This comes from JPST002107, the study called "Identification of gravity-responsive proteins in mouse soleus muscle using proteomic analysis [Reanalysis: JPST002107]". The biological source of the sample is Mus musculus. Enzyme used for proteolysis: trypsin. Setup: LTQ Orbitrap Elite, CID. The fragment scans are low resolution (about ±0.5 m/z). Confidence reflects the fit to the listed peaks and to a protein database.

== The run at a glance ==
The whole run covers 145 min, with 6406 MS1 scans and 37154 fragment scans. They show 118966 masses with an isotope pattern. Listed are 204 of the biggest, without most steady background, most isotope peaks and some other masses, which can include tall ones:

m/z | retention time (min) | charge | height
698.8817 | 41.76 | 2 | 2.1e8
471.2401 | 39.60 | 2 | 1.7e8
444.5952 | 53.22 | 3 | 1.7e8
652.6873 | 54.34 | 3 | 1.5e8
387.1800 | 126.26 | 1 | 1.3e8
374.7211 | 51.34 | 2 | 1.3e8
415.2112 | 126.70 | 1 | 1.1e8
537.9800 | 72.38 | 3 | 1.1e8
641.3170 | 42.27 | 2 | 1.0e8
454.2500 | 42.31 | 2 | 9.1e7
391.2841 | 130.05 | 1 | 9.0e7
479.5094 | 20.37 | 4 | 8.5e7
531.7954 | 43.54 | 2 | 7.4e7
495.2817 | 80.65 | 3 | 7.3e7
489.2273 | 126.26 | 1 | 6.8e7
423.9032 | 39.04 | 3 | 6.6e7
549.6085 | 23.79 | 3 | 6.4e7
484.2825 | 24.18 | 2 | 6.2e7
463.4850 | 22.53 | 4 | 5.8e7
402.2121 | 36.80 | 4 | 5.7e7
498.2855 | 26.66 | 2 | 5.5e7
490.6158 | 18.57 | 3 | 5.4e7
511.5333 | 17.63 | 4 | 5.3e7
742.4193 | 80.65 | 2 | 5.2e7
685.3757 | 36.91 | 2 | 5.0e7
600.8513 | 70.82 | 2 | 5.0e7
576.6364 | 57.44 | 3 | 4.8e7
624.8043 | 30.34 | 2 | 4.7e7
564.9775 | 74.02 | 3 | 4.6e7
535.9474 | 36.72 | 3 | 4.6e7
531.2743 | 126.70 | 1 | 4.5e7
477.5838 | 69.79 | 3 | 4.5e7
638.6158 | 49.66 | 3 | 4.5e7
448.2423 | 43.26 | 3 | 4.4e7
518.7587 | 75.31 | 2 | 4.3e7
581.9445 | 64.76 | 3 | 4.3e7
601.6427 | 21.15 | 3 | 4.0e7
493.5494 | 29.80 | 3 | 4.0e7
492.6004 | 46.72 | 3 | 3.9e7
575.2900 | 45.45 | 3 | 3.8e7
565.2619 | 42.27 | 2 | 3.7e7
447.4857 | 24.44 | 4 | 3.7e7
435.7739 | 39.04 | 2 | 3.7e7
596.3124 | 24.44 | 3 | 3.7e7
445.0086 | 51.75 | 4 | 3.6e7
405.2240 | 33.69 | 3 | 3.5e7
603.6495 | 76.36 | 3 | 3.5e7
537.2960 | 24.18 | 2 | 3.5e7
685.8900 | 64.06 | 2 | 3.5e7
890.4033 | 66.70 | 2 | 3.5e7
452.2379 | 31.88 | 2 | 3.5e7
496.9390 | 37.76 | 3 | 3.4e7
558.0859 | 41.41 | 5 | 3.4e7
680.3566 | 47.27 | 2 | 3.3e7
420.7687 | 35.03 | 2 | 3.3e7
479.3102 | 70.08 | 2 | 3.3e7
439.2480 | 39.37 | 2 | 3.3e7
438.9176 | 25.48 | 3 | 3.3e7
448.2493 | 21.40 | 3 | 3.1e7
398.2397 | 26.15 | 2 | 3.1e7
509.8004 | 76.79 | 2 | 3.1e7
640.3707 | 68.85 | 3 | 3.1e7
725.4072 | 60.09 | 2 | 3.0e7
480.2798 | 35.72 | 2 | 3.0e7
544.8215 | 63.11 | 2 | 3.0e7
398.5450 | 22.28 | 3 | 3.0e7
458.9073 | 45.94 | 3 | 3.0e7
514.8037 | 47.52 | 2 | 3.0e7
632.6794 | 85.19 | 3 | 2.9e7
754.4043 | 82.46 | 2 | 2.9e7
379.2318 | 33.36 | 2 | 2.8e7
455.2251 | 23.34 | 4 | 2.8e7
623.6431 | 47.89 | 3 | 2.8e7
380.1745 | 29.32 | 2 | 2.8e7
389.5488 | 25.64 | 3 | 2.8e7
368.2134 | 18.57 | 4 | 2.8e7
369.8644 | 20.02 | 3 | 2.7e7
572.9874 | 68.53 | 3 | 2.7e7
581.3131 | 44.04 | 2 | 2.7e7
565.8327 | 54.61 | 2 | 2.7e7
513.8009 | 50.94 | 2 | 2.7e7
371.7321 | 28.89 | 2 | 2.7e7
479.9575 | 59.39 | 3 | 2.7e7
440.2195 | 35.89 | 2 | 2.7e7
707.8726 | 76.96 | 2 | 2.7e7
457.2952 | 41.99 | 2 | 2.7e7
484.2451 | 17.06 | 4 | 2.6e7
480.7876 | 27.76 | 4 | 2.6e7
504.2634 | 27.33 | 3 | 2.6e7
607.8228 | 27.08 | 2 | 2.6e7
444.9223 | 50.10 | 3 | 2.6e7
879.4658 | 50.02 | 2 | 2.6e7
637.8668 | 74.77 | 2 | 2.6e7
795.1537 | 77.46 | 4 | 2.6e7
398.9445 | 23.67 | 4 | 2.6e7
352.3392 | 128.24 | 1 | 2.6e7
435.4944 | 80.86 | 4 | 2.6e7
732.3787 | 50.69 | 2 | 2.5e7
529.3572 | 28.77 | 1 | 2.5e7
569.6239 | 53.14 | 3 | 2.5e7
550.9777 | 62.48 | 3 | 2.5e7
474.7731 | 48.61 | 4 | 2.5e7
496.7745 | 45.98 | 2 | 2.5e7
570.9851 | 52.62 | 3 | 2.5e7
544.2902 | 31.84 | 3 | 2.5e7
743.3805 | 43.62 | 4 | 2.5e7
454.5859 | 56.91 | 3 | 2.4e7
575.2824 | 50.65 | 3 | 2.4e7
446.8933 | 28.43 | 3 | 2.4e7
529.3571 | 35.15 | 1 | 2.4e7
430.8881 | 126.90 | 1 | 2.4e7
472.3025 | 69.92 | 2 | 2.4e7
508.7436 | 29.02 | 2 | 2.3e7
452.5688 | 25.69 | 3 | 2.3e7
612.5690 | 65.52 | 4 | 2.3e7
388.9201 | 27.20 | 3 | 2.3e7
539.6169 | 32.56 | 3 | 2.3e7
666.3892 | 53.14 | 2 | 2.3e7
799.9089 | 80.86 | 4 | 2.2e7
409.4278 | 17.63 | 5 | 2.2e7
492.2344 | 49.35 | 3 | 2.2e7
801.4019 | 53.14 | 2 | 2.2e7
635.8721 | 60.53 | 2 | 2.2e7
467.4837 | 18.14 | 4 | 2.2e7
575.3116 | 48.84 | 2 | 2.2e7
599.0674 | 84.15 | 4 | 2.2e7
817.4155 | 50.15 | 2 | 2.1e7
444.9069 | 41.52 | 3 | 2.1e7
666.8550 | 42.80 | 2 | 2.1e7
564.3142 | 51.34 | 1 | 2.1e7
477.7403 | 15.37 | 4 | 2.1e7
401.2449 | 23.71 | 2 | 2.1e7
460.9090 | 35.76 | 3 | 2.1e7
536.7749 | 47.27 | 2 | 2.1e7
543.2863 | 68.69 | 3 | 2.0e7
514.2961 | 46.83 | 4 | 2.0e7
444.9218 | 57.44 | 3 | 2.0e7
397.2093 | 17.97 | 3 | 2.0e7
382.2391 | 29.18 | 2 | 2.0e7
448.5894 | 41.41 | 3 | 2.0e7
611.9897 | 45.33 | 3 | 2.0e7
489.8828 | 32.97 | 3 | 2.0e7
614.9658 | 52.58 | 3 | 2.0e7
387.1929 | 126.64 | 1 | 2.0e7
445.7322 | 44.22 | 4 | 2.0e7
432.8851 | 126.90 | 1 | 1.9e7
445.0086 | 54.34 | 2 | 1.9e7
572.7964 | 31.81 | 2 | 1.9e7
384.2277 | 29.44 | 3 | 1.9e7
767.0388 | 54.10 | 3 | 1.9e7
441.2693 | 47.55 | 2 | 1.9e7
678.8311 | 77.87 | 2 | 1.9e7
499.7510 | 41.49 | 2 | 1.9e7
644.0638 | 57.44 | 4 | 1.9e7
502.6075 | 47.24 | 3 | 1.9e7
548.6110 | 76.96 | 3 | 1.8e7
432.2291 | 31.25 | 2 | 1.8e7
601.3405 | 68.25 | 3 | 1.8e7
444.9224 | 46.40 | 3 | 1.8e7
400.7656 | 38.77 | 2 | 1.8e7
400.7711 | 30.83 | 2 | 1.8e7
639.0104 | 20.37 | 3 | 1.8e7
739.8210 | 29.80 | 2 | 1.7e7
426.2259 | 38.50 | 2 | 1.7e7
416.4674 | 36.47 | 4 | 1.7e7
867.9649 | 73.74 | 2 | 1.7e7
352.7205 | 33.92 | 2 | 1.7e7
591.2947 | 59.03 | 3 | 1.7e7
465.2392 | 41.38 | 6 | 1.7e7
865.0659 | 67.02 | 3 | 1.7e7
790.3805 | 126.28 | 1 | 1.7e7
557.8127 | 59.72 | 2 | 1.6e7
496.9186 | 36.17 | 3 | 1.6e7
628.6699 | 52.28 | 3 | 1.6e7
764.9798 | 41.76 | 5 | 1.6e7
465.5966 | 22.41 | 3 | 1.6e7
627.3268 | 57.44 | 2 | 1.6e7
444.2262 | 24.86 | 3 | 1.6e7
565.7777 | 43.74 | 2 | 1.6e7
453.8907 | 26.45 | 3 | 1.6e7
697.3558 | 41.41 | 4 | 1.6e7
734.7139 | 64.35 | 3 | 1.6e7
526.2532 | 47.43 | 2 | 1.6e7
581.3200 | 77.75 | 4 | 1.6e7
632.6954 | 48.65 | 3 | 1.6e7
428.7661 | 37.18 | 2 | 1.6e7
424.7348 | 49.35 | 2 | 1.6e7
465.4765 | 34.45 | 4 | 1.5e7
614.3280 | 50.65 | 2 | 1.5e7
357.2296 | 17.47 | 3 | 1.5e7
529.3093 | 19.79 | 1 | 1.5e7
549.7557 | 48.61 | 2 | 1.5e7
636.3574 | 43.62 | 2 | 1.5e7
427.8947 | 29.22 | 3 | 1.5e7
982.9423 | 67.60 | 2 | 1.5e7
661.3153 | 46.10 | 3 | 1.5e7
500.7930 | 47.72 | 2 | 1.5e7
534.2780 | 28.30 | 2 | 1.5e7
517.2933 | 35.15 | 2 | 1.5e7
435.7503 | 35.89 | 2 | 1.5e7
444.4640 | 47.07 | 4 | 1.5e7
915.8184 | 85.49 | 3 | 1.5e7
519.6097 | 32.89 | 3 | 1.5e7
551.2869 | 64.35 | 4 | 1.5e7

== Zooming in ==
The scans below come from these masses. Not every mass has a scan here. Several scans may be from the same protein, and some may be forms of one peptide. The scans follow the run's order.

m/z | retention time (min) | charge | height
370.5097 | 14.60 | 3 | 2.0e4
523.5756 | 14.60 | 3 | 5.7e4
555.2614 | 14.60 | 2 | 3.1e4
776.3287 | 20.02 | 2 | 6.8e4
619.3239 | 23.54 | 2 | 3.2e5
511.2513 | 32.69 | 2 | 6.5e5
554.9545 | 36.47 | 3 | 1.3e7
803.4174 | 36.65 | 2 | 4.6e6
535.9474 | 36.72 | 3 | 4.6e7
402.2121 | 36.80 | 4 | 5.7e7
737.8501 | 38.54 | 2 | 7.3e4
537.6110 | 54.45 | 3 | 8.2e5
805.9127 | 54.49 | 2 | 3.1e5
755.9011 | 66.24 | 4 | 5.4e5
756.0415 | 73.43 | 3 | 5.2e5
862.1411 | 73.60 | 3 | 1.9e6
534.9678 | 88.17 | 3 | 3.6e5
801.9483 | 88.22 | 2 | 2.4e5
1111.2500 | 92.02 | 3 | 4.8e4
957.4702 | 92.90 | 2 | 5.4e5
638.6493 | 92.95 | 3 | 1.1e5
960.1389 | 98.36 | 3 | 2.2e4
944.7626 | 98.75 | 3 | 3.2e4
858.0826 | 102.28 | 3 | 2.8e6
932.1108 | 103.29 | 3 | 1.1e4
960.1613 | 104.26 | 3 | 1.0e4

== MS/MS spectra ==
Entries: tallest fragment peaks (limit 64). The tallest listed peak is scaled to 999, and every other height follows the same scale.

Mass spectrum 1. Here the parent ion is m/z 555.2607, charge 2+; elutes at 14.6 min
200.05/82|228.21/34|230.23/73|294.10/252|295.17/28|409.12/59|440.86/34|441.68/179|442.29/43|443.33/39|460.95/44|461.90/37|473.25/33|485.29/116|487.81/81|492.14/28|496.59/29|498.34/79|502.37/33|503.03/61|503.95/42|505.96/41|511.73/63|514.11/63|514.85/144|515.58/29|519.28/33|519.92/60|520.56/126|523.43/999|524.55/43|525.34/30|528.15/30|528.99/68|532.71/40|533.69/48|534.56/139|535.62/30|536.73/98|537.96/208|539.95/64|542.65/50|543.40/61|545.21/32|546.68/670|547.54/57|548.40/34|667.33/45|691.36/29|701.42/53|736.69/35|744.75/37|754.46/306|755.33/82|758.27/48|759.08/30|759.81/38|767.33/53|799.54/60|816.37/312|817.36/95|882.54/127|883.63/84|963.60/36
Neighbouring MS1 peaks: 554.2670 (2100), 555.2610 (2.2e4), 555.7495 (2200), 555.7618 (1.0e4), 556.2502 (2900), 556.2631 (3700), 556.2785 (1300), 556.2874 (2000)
Peptide: NLKSEEDM(+15.99)K - firm
Protein: Myoglobin (Mb, P04247)
Fragment matches: 546.68 precursor-H2O++ | 816.37 b7+ | 754.46 y6+ | 294.10 y2+ | 537.96 y4+ | 441.68 y7++ | 882.54 y7+ | 817.36 b7+ iso1 | 883.63 y7+ iso1 | 755.33 y6+ iso1 | 200.05 a2+ | 409.12 y3+ | 701.42 b6+ | 667.33 y5+ | 963.60 b8+ | 228.21 b2+

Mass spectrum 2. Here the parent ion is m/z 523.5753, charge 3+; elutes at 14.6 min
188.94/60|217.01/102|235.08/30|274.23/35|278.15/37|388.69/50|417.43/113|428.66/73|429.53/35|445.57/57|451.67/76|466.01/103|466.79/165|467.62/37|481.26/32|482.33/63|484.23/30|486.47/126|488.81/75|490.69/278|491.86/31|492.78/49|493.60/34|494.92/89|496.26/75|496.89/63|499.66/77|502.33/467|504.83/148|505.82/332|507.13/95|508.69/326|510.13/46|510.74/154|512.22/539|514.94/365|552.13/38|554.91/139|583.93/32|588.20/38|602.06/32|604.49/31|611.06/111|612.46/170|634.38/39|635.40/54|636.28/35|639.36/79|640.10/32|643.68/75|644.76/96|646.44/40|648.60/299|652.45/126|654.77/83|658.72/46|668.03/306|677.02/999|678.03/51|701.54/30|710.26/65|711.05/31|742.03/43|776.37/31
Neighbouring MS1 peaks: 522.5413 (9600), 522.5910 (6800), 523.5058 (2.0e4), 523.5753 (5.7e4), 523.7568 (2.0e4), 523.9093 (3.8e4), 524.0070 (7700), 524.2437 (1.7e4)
Peptide: SEEDM(+15.99)KGSEDLK(+57.02)K - tentative; or SEEDM(+15.99)K(+57.02)GSEDLKK - speculative
Same sequence; the site is what is uncertain.
Protein: Myoglobin (Mb, P04247), if the peptide is right
Fragment matches (first sequence): 677.02 y11++ | 668.03 y11-H2O++ | 612.46 y10++ | 554.91 y9++ | 417.43 y7++ | 217.01 b2+ | 494.92 y12+++ | 776.37 y6+

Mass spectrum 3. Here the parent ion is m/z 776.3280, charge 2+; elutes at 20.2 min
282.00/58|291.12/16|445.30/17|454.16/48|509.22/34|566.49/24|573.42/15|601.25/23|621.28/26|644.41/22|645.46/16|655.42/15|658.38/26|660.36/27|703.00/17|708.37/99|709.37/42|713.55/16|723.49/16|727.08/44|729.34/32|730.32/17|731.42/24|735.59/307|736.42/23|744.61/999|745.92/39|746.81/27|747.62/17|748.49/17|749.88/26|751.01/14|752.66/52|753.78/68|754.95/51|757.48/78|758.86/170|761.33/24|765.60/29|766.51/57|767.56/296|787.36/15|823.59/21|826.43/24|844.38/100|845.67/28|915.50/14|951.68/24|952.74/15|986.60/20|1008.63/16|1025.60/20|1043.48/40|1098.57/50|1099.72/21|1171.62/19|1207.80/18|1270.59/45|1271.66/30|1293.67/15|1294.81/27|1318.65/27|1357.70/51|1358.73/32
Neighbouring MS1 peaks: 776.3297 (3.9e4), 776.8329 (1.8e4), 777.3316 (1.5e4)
Peptide: H(+57.02)SGDFGADAQGAM(+15.99)SK - speculative; or (+57.02)-HSGDFGADAQGAM(+15.99)SK - speculative
Same sequence; the site is what is uncertain.
Protein: Myoglobin (Mb, P04247), if the peptide is right
Fragment matches (first sequence): 767.56 precursor-H2O++ | 844.38 b8+ | 708.37 y7+ | 1357.70 y14+ | 1098.57 y11+ | 454.16 b4+ | 1270.59 y13+ | 709.37 y7+ iso1 | 1043.48 b10+ | 509.22 y5+ | 1358.73 y14+ iso1 | 729.34 b7+ | 1271.66 y13+ iso1 | 1318.65 b13+ | 658.38 b6+ | 826.43 b8-H2O+ | 601.25 b5+ | 1099.72 y11+ iso1 | 730.32 b7+ iso1

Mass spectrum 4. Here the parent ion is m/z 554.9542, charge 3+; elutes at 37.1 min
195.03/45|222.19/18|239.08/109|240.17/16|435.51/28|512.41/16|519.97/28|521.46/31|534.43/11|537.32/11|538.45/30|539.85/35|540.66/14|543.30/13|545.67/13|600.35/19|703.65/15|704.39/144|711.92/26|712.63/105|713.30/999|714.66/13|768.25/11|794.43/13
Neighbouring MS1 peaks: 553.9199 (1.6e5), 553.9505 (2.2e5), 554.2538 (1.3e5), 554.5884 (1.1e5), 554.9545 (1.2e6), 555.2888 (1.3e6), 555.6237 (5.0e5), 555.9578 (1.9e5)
Peptide: THPETLDK(+57.02)FDKFK - speculative; or THPETLDKFDK(+57.02)FK - speculative
Same sequence; the site is what is uncertain.
Protein: Myoglobin (Mb, P04247), if the peptide is right
Fragment matches (first sequence): 713.30 y11++ | 239.08 b2+ | 521.46 y12+++ | 435.51 y6++ | 794.43 b7+

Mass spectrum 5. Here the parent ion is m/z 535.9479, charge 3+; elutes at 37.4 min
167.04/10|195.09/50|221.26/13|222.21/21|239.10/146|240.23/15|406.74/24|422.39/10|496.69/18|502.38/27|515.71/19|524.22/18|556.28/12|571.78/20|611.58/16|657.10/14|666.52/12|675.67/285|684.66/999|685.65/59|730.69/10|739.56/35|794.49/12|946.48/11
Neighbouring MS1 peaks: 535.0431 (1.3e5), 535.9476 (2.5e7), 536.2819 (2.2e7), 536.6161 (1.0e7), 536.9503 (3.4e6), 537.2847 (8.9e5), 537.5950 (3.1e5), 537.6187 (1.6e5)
Peptide: THPETLDKFDKFK - firm
Protein: Myoglobin (Mb, P04247)
Fragment matches: 684.66 y11++ or y5+ | 675.67 y11-H2O++ | 239.10 b2+ | 502.38 y12+++ | 406.74 y6++ | 222.21 b2-NH3+ | 571.78 y9++

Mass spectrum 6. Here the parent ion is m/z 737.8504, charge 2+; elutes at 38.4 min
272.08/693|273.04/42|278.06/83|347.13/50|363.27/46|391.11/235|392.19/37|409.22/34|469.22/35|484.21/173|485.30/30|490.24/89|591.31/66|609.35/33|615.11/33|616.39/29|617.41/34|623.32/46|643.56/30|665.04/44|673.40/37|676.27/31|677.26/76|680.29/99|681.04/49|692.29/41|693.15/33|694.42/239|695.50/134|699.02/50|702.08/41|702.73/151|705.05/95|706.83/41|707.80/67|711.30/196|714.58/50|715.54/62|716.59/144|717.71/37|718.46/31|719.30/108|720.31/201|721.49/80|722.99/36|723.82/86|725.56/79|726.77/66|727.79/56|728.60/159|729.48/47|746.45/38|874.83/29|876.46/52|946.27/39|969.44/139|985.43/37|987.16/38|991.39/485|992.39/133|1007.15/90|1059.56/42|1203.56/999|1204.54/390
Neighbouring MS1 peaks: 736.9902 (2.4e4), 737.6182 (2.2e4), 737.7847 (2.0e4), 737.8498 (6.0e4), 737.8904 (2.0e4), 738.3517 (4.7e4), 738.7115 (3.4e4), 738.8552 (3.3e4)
Peptide: none found

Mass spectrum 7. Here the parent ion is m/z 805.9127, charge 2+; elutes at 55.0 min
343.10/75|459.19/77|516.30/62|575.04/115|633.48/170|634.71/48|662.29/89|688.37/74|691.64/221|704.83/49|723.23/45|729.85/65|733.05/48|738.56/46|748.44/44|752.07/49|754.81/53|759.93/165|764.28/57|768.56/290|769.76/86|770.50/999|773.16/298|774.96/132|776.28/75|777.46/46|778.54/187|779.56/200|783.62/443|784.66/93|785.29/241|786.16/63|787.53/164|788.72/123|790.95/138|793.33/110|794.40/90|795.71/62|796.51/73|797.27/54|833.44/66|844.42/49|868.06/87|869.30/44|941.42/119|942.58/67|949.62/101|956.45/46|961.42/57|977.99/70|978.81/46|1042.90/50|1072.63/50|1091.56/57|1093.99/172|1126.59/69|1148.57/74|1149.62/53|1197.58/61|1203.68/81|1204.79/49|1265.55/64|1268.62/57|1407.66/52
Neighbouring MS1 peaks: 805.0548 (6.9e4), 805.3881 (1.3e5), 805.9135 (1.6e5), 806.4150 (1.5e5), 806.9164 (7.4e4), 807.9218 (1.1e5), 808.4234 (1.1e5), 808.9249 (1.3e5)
Peptide: NDIAAK(+57.02)YKELGFQG - good
Protein: Myoglobin (Mb, P04247)
Fragment matches: 768.56 b13++ | 691.64 y12++ | 778.54 y7+ | 941.42 y8+ | 1203.68 b10+ | 343.10 b3+ | 1126.59 y9+ | 942.58 y8+ iso1 | 833.44 b7+ | 1197.58 y10+ | 961.42 b8+ | 1268.62 y11+ | 1407.66 b12+ | 1072.63 b9-H2O+ | 1204.79 b10+ iso1

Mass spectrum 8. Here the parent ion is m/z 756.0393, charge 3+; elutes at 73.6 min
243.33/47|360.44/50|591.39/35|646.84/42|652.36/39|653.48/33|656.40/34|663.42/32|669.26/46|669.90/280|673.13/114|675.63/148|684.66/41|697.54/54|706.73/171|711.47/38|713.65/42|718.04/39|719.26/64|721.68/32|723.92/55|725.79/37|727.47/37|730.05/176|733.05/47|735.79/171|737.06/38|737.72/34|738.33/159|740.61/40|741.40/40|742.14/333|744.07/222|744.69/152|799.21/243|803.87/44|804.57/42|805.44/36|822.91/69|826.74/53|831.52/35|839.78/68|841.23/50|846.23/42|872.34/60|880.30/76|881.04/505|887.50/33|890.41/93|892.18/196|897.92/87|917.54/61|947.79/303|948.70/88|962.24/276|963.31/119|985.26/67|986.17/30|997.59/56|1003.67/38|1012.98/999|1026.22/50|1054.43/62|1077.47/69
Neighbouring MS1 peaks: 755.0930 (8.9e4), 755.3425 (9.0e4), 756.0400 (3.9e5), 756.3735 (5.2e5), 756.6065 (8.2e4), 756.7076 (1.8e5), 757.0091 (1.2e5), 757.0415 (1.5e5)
Peptide: LETYYNATEPVISFYDK(+57.02)R - tentative; or LETYYNATEPVISFYD(+57.02)KR - speculative
Same sequence; the site is what is uncertain.
Protein: Adenylate kinase isoenzyme 1 (Ak1, Q9R0Y5), if the peptide is right
Fragment matches (first sequence): 1012.98 y16++ | 742.14 y12++ | 962.24 y15++ | 799.21 y13++ | 706.73 y11++ | 675.63 y16+++ | 872.34 y6+ | 652.36 b5-H2O+ | 591.39 y9++

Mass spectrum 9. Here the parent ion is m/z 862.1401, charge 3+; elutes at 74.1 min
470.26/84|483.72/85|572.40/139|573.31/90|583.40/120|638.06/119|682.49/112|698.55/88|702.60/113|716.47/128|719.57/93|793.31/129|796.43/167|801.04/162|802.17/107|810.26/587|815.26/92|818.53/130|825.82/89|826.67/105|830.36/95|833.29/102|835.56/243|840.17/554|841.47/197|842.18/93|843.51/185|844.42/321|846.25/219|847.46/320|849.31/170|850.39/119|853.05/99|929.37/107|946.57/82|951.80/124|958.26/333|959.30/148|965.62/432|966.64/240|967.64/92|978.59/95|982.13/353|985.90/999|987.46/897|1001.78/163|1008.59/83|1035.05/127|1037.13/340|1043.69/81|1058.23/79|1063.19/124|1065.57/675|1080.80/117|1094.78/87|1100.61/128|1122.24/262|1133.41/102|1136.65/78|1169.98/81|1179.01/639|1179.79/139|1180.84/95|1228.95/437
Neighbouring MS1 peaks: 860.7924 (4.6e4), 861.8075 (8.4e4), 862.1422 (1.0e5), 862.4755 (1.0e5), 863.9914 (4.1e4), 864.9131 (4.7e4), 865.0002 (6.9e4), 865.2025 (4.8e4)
Peptide: KVNLGVGAYRTDESQ(+0.98)PWVLPVVR - fair
Protein: Aspartate aminotransferase, cytoplasmic (Got1, P05201), if the peptide is right
Fragment matches: 987.46 y17++ | 1065.57 y19++ | 1179.01 y21++ | 810.26 b15++ | 1228.95 y22++ | 965.62 y8+ | 1037.13 y18++ | 1122.24 y20++ | 966.64 y8+ iso1 | 1001.78 b18++ | 583.40 y5+ | 638.06 b12++ | 702.60 b13++ | 682.49 y6+ | 842.18 y14++ | 1094.78 y9+ | 470.26 y4+ | 1058.23 b19++

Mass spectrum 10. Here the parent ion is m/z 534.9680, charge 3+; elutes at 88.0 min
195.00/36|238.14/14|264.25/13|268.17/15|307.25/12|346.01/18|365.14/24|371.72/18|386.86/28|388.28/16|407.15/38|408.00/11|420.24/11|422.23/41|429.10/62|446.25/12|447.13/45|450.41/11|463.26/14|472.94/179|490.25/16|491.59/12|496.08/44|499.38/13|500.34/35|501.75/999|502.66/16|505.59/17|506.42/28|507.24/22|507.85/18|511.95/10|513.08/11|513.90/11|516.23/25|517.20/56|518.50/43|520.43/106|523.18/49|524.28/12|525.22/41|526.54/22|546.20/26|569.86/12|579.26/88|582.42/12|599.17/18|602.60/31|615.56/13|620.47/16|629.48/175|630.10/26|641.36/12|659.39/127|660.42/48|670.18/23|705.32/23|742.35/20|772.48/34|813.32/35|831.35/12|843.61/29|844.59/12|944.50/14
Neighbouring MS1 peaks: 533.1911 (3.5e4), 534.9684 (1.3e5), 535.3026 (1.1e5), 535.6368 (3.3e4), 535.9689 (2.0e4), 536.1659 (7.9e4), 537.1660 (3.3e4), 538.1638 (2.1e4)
Peptide: HGC(+47.98)TVLTALGTILKK - good
Protein: Myoglobin (Mb, P04247)
Fragment matches: 472.94 y9++ or b9++ | 629.48 y12++ | 659.39 y6+ or b6+ | 520.43 y10-H2O++ | 579.26 y11++ | 429.10 b4-H2O+ | 447.13 b4+ | 422.23 y8++ | 195.00 b2+ | 813.32 b8-H2O+ | 772.48 y7+ | 602.60 y5+ | 843.61 y8+ | 386.86 y7++ | 546.20 b5+ | 844.59 y8+ iso1

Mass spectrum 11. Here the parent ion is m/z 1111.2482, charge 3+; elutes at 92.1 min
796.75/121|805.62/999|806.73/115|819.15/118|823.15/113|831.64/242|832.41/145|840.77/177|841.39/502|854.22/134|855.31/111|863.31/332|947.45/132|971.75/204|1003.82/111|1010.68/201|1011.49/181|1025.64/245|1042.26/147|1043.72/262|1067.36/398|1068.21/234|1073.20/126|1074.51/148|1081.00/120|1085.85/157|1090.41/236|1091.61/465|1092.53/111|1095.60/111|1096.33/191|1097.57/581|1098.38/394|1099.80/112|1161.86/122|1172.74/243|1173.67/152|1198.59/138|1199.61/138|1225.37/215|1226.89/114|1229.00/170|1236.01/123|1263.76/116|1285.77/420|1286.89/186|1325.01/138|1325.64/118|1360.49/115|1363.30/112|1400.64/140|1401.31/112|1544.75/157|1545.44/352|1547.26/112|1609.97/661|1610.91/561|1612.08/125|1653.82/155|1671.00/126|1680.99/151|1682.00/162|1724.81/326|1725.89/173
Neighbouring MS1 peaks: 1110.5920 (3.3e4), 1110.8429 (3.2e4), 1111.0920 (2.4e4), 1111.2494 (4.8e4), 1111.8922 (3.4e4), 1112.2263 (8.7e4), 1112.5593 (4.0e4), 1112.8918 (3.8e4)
Peptide: ARLEALKTPGTWSHITEQIGMFSFTGLN(+0.98)PK - speculative; or ARLEALKTPGTWSHITEQ(+0.98)IGMFSFTGLNPK - speculative; or ARLEALKTPGTWSHITEQIGMFSFTGLNPK via the M+1 peak - speculative
Protein: Aspartate aminotransferase, cytoplasmic (Got1, P05201), if the peptide is right
Fragment matches (first sequence): 1097.57 y19++ | 1067.36 b19++ | 831.64 b15++ | 1225.37 y22++ | 1010.68 b18++ | 1544.75 b28++ | 1671.00 y15+ | 1095.60 b20++

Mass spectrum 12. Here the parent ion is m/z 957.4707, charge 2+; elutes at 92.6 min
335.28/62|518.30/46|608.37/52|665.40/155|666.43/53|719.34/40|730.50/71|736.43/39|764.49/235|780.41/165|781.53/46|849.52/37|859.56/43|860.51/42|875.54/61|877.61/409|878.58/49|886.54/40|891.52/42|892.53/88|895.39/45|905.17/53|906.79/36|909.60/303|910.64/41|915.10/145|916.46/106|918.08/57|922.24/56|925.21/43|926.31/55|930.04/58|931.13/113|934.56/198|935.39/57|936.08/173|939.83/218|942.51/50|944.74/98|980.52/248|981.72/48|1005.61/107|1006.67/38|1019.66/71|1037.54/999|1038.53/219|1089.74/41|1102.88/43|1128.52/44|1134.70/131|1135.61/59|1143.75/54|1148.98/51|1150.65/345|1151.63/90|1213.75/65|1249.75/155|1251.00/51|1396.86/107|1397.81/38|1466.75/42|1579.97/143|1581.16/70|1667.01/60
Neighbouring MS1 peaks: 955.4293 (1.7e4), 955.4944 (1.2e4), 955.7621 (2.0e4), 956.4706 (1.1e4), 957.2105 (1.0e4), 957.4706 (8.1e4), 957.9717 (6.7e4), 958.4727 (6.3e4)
Peptide: AAFDIFVLGAEDGC(+57.02)ISTK - firm
Protein: Troponin C, slow skeletal and cardiac muscles (Tnnc1, P19123)
Fragment matches: 1037.54 y10+ | 877.61 b8+ | 1150.65 y11+ | 909.60 y8+ | 980.52 y9+ | 764.49 b7+ | 1038.53 y10+ iso1 | 934.56 b9+ | 780.41 y7+ | 665.40 y6+ or b6+ | 1249.75 y12+ or b12+ | 1579.97 b15+ | 1134.70 b11+ | 1396.86 y13+ | 1005.61 b10+ | 916.46 b9-H2O+ | 1151.63 y11+ iso1 | 892.53 y8-NH3+ | 1019.66 y10-H2O+ | 1581.16 b15+ iso1 | 335.28 y3+ | 1667.01 b16+ | 1135.61 b11+ iso1 | 935.39 b9+ iso1 | 922.24 y17++ | 608.37 y5+ | 878.58 b8+ iso1 | 981.72 y9+ iso1 | 781.53 y7+ iso1 | 518.30 b5+ | 859.56 b8-H2O+ | 1466.75 b14+ | 891.52 y8-H2O+ | 910.64 y8+ iso1 | 886.54 y16++ | 736.43 a7+ | 1006.67 b10+ iso1 | 1397.81 y13+ iso1 | 849.52 a8+

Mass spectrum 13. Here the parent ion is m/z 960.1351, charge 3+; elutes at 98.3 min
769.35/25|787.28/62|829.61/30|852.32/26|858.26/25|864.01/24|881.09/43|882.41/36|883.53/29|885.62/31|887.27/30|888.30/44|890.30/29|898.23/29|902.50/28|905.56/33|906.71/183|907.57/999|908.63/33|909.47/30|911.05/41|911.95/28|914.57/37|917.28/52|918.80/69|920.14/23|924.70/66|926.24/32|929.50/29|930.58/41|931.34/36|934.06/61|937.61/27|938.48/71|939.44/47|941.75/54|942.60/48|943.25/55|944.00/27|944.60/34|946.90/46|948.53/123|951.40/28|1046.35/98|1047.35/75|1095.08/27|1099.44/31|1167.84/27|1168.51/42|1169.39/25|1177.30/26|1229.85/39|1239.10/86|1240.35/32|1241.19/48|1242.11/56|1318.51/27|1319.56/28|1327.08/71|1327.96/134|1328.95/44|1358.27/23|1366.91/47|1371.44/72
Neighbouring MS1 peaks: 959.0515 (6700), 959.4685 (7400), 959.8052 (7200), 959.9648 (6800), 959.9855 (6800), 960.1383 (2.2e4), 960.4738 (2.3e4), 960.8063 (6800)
Peptide: HSGDFGADAQGAMSK(+58.01)ALELFRNDIAAK - speculative
Protein: Myoglobin (Mb, P04247), if the peptide is right
Fragment matches: 907.57 b18-H2O++ | 1327.96 y25++ | 1046.35 b20++ or y19++ | 1239.10 b23++ | 858.26 b9+

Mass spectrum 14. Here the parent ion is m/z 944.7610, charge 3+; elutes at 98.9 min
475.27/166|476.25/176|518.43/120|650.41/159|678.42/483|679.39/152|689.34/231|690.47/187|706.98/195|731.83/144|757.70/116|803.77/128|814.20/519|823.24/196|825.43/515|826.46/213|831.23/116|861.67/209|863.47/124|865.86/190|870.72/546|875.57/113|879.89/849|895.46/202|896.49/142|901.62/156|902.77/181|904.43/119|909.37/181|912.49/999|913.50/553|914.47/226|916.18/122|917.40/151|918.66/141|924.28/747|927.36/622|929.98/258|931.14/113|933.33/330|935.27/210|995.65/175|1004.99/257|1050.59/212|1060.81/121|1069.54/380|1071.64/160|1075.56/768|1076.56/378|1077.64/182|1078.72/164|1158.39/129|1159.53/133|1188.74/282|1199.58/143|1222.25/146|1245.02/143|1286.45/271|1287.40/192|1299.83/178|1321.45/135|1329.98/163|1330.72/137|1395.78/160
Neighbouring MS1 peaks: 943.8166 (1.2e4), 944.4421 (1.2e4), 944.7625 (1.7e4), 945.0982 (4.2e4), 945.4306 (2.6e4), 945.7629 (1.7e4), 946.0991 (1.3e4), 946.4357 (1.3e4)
Peptide: FRSLDDSC(+57.02)SQLTSFLYSFC(+57.02)QQSR - good
Protein: Glycogen [starch] synthase, muscle (Gys1, Q9Z1E4)
Fragment matches: 912.49 y7+ | 879.89 b15++ | 1075.56 y8+ | 913.50 y7+ iso1 | 870.72 b15-H2O++ | 825.43 y6+ | 678.42 y5+ | 1076.56 y8+ iso1 | 1188.74 y9+ | 1286.45 b21++ | 826.46 y6+ iso1 | 895.46 y7-NH3+ | 823.24 b14++ | 995.65 b17-H2O++ | 1329.98 b22++ | 679.39 y5+ iso1 | 1222.25 b20++ | 896.49 y7-NH3+ iso1 | 1158.39 b19++ | 518.43 y4+

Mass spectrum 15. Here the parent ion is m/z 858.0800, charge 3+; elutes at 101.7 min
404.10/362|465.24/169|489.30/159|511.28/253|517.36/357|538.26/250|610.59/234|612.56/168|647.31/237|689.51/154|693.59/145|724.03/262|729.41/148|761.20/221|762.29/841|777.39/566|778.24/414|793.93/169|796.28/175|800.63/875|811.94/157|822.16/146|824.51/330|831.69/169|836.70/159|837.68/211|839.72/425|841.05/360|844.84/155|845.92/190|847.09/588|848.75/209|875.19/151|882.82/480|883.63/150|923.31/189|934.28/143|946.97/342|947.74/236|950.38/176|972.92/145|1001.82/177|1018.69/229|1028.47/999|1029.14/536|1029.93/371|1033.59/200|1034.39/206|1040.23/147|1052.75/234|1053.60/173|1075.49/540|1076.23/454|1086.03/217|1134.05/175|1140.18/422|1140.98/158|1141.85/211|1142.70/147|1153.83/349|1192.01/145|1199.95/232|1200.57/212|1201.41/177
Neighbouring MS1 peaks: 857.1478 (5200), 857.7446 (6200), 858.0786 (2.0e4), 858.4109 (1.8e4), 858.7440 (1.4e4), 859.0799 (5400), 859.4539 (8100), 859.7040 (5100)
Peptide: (+43.01)-MDDIYKAAVEQLTEEQKNEFK - fair; or MDDIYK(+43.01)AAVEQLTEEQKNEFK - speculative
Same sequence; the site is what is uncertain.
Protein: Troponin C, slow skeletal and cardiac muscles (Tnnc1, P19123)
Fragment matches (first sequence): 1028.47 y17++ | 762.29 y12++ | 847.09 y14++ | 1075.49 b18++ | 882.82 y15++ | 1140.18 b19++ | 946.97 y16++ | 647.31 y5-H2O+ | 1199.95 y20++ | 1018.69 b17++ | 1033.59 y8-H2O+ or b9-NH3+

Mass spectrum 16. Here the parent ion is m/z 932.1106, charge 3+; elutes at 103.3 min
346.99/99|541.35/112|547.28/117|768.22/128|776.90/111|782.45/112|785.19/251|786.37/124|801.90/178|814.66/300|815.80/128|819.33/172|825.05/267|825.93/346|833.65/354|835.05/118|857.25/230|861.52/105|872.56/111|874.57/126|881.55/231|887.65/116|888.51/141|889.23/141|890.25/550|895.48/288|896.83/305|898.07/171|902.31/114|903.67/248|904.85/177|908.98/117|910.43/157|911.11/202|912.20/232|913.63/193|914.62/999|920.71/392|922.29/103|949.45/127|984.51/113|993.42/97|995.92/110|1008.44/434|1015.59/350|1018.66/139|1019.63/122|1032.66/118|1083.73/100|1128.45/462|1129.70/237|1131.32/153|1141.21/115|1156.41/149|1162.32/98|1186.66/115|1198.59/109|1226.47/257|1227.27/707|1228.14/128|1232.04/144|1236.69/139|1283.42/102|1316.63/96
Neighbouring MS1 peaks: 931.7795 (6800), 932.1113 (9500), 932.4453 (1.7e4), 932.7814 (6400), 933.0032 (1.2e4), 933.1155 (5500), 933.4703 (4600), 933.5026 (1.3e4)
Peptide: GGNIGDGGGAADRVINQILTEMDGM(+15.99)STK via the M+1 peak - speculative; or GGNIGDGGGAADRVIN(+0.98)QILTEMDGM(+15.99)STK - speculative
Protein: Transitional endoplasmic reticulum ATPase (Vcp, Q01853), if the peptide is right
Fragment matches (first sequence): 914.62 y8+ | 890.25 b19++ | 1128.45 y10+ | 833.65 b18++ | 1015.59 y9+ | 785.19 y7+ | 786.37 y7+ iso1 | 776.90 b17++ | 1283.42 y25++ | 1083.73 y20++

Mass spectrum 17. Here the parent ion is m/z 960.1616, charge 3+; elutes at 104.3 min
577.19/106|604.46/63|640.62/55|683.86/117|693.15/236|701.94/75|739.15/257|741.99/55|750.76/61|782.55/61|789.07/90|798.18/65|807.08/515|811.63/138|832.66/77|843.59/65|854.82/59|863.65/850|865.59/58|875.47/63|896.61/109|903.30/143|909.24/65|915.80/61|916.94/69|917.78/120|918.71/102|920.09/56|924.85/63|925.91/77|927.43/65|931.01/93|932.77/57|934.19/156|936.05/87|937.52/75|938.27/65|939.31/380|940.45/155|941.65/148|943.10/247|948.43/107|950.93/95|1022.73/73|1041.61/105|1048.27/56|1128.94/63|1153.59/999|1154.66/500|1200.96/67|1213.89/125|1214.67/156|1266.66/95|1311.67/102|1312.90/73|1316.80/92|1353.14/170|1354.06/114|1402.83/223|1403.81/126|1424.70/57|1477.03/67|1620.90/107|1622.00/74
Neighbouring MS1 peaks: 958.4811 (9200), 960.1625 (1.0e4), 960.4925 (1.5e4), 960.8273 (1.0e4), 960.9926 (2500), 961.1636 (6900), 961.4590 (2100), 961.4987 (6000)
Peptide: (+57.02)-VIFHPEFLSSTSPLLPVDYEEFVR - speculative; or VIFH(+57.02)PEFLSSTSPLLPVDYEEFVR - speculative
Same sequence; the site is what is uncertain.
Protein: Glycogen [starch] synthase, muscle (Gys1, Q9Z1E4), if the peptide is right
Fragment matches (first sequence): 1153.59 y9+ | 863.65 b15++ | 807.08 b14++ | 1154.66 y9+ iso1 | 739.15 y12++ | 693.15 b12-H2O++ | 1402.83 b12+ | 1214.67 b10+ | 903.30 b16-H2O++ | 1403.81 b12+ iso1 | 1266.66 y10+ | 701.94 b12++ | 1022.73 b8-H2O+ | 927.43 b7+ | 782.55 y13++ | 750.76 b13++ | 920.09 y16++

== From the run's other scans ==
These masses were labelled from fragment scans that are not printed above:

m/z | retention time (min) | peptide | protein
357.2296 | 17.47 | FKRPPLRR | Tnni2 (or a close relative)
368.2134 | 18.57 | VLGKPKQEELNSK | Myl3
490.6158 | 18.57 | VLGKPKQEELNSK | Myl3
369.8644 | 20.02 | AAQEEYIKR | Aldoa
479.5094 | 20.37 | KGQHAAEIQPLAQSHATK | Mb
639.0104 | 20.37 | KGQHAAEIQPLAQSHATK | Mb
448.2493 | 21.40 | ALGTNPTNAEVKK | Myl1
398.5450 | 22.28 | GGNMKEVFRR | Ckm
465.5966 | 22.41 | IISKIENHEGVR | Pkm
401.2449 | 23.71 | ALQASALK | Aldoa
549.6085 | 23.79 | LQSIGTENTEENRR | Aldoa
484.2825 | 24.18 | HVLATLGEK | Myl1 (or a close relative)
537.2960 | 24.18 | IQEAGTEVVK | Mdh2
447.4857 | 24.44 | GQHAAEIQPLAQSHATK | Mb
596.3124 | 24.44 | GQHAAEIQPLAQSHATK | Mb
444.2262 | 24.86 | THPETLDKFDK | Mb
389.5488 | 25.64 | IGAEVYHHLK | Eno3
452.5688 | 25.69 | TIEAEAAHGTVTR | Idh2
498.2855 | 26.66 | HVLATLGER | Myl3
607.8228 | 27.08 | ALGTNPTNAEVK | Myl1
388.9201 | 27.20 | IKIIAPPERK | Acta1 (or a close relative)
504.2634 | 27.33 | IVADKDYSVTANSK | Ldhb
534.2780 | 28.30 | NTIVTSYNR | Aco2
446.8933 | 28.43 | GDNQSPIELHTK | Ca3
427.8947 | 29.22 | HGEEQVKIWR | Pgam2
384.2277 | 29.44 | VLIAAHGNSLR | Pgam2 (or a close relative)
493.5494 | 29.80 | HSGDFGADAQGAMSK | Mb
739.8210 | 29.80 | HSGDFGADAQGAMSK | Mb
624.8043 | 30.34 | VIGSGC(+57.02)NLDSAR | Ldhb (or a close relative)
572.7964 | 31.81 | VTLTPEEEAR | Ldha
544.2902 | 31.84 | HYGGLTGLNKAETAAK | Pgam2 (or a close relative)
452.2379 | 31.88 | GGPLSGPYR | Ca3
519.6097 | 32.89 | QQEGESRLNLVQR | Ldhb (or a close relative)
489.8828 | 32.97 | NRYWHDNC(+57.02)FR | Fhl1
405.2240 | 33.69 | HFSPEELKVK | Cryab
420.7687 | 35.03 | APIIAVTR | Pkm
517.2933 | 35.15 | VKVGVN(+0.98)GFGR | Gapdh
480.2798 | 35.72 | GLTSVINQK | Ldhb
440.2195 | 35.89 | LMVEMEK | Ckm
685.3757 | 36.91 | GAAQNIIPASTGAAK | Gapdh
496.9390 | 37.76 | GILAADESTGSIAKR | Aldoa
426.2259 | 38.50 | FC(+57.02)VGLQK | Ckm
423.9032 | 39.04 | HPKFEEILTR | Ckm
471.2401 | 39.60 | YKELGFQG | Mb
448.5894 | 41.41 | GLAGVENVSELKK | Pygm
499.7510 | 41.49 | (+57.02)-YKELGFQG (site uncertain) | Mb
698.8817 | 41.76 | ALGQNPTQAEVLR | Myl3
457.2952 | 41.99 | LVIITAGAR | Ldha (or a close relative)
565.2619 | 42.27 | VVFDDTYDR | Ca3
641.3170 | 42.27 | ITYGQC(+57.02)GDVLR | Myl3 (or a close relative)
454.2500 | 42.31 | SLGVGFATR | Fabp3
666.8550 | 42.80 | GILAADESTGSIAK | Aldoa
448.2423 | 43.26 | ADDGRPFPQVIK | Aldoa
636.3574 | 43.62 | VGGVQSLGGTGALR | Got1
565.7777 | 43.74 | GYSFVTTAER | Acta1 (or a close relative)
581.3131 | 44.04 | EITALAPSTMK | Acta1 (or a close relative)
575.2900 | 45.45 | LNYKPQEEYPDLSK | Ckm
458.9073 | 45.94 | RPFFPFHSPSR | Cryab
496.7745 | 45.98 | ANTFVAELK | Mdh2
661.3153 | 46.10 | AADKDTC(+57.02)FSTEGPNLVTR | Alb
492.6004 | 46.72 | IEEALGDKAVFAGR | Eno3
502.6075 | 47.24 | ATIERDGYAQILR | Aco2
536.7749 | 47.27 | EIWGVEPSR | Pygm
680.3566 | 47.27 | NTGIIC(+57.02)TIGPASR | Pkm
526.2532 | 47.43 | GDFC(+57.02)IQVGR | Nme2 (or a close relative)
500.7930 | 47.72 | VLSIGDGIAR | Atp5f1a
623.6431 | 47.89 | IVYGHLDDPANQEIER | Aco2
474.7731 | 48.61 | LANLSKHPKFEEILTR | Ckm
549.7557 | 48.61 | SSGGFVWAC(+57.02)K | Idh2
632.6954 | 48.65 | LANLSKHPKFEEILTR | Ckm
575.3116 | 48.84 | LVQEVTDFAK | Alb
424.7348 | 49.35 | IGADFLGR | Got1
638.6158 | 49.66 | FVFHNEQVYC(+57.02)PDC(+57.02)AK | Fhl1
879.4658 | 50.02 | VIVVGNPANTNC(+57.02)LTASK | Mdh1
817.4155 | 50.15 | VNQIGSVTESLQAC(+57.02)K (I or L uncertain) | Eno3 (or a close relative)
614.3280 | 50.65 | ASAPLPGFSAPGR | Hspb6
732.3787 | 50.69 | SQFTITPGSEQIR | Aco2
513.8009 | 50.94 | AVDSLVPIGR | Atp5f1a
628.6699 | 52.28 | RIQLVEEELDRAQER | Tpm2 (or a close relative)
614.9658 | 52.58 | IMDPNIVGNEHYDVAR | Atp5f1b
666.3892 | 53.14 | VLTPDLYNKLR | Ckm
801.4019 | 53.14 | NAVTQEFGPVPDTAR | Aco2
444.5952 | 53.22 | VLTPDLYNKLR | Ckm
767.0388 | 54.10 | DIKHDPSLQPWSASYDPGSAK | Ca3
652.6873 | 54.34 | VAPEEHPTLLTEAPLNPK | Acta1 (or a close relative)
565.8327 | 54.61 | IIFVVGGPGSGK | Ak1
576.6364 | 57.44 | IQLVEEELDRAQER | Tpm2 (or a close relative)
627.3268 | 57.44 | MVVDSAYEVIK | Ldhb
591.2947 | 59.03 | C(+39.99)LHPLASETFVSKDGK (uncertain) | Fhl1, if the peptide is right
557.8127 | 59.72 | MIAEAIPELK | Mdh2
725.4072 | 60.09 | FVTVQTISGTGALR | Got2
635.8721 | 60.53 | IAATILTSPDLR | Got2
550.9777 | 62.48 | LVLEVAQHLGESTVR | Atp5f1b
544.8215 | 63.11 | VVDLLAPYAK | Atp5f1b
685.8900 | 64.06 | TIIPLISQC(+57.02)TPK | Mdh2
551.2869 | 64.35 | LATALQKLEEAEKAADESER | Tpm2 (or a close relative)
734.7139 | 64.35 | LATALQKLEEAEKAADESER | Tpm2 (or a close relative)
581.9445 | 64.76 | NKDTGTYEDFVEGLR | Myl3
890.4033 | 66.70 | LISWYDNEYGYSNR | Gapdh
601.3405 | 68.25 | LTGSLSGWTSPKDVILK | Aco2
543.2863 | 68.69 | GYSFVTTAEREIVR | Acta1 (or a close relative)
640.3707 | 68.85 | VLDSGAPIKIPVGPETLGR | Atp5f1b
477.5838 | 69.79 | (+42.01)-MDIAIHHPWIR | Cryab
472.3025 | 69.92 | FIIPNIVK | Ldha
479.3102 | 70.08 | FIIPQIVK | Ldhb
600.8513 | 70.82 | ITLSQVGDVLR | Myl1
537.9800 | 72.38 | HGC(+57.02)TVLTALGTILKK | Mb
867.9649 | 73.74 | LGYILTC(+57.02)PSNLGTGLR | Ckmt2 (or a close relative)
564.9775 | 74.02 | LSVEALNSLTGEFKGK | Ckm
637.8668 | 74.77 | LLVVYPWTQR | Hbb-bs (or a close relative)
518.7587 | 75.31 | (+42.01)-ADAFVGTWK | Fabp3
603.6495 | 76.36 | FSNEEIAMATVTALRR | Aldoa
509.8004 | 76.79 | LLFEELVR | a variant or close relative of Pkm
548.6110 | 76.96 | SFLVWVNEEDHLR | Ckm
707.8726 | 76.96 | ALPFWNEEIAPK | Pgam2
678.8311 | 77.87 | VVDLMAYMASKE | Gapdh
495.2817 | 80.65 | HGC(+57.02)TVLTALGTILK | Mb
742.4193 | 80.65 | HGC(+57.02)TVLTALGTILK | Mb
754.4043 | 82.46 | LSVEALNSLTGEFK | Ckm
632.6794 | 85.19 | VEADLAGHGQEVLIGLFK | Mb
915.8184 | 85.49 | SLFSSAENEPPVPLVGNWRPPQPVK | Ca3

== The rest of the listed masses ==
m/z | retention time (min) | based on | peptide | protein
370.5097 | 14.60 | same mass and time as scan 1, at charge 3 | NLKSEEDM(+15.99)K | Mb
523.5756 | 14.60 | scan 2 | SEEDM(+15.99)KGSEDLK(+57.02)K (uncertain) | Mb, if the peptide is right
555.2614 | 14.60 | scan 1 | NLKSEEDM(+15.99)K | Mb
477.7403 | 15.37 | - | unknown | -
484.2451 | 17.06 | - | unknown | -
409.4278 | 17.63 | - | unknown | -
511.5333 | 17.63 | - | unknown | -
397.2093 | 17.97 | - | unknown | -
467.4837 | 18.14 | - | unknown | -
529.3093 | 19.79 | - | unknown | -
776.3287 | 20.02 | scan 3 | H(+57.02)SGDFGADAQGAM(+15.99)SK (only a guess) | Mb, if the peptide is right
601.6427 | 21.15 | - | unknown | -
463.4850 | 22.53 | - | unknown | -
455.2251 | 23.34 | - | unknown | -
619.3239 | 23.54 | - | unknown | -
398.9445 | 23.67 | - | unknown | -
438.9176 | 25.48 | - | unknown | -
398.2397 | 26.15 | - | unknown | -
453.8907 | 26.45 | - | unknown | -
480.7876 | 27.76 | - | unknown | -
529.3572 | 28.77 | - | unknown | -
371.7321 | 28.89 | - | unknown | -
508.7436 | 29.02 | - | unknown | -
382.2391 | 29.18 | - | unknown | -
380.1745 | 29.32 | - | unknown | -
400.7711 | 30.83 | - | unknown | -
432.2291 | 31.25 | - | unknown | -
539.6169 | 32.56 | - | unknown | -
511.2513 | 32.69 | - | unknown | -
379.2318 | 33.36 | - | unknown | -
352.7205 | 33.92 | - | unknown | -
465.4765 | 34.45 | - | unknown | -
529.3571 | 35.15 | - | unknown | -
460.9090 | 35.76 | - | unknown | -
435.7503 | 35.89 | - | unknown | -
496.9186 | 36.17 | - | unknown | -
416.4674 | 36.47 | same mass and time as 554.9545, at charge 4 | THPETLDK(+57.02)FDKFK (only a guess) | Mb, if the peptide is right
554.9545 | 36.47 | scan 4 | THPETLDK(+57.02)FDKFK (only a guess) | Mb, if the peptide is right
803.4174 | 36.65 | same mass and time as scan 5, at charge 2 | THPETLDKFDKFK | Mb
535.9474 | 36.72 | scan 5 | THPETLDKFDKFK | Mb
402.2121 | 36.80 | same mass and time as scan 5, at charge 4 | THPETLDKFDKFK | Mb
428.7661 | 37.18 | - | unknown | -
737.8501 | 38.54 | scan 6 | unknown | -
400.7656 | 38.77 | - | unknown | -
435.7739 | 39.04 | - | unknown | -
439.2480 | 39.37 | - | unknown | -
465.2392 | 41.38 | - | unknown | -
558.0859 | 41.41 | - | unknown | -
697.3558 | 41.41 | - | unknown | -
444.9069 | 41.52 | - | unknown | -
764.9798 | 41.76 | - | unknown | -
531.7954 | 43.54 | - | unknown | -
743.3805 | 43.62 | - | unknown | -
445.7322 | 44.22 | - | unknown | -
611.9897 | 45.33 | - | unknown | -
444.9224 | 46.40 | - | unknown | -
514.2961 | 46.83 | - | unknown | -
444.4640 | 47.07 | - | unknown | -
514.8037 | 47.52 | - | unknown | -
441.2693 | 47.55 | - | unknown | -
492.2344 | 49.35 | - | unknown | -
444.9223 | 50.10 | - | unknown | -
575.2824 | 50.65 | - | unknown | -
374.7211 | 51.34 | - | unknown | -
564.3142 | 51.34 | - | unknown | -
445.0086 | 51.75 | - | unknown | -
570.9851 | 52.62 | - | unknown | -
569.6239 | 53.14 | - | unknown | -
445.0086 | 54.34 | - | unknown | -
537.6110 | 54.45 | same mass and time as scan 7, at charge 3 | NDIAAK(+57.02)YKELGFQG | Mb
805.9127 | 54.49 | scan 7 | NDIAAK(+57.02)YKELGFQG | Mb
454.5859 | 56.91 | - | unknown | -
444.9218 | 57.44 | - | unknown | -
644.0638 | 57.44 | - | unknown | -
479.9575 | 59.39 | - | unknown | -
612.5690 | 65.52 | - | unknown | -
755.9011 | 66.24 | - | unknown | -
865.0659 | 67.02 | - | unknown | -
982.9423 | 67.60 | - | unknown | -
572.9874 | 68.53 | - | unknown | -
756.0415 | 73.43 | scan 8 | LETYYNATEPVISFYDK(+57.02)R (uncertain) | Ak1, if the peptide is right
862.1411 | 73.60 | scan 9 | KVNLGVGAYRTDESQ(+0.98)PWVLPVVR (uncertain) | Got1, if the peptide is right
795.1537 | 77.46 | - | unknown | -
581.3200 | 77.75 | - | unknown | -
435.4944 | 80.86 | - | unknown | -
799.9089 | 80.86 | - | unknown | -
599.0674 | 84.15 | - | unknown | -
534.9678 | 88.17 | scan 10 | HGC(+47.98)TVLTALGTILKK | Mb
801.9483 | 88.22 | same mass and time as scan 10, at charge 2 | HGC(+47.98)TVLTALGTILKK | Mb
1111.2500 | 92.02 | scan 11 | ARLEALKTPGTWSHITEQIGMFSFTGLN(+0.98)PK (only a guess) | Got1, if the peptide is right
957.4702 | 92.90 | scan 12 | AAFDIFVLGAEDGC(+57.02)ISTK | Tnnc1
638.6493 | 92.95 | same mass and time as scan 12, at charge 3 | AAFDIFVLGAEDGC(+57.02)ISTK | Tnnc1
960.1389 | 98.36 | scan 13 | HSGDFGADAQGAMSK(+58.01)ALELFRNDIAAK (only a guess) | Mb, if the peptide is right
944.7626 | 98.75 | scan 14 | FRSLDDSC(+57.02)SQLTSFLYSFC(+57.02)QQSR | Gys1
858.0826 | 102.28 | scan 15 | (+43.01)-MDDIYKAAVEQLTEEQKNEFK (site uncertain) | Tnnc1
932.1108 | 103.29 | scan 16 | GGNIGDGGGAADRVINQILTEMDGM(+15.99)STK via the M+1 peak (only a guess) | Vcp, if the peptide is right
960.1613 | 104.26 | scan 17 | (+57.02)-VIFHPEFLSSTSPLLPVDYEEFVR (only a guess) | Gys1, if the peptide is right
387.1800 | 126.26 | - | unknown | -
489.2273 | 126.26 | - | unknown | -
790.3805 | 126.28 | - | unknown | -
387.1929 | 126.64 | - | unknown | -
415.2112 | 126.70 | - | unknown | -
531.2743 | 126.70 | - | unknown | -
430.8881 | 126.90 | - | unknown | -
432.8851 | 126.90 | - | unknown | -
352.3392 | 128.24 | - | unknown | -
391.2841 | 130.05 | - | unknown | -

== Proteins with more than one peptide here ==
- Scans 1, 5, 7 and 10: 4 peptides of Myoglobin (Mb, P04247). These scans cover residues 36-57, 65-79 and 141-154 of its 154 residues. Scans 2, 3, 4 and 13 may belong here too.
- Scans 12 and 15: 2 peptides of Troponin C, slow skeletal and cardiac muscles (Tnnc1, P19123). These scans cover residues 1-39 of its 161 residues.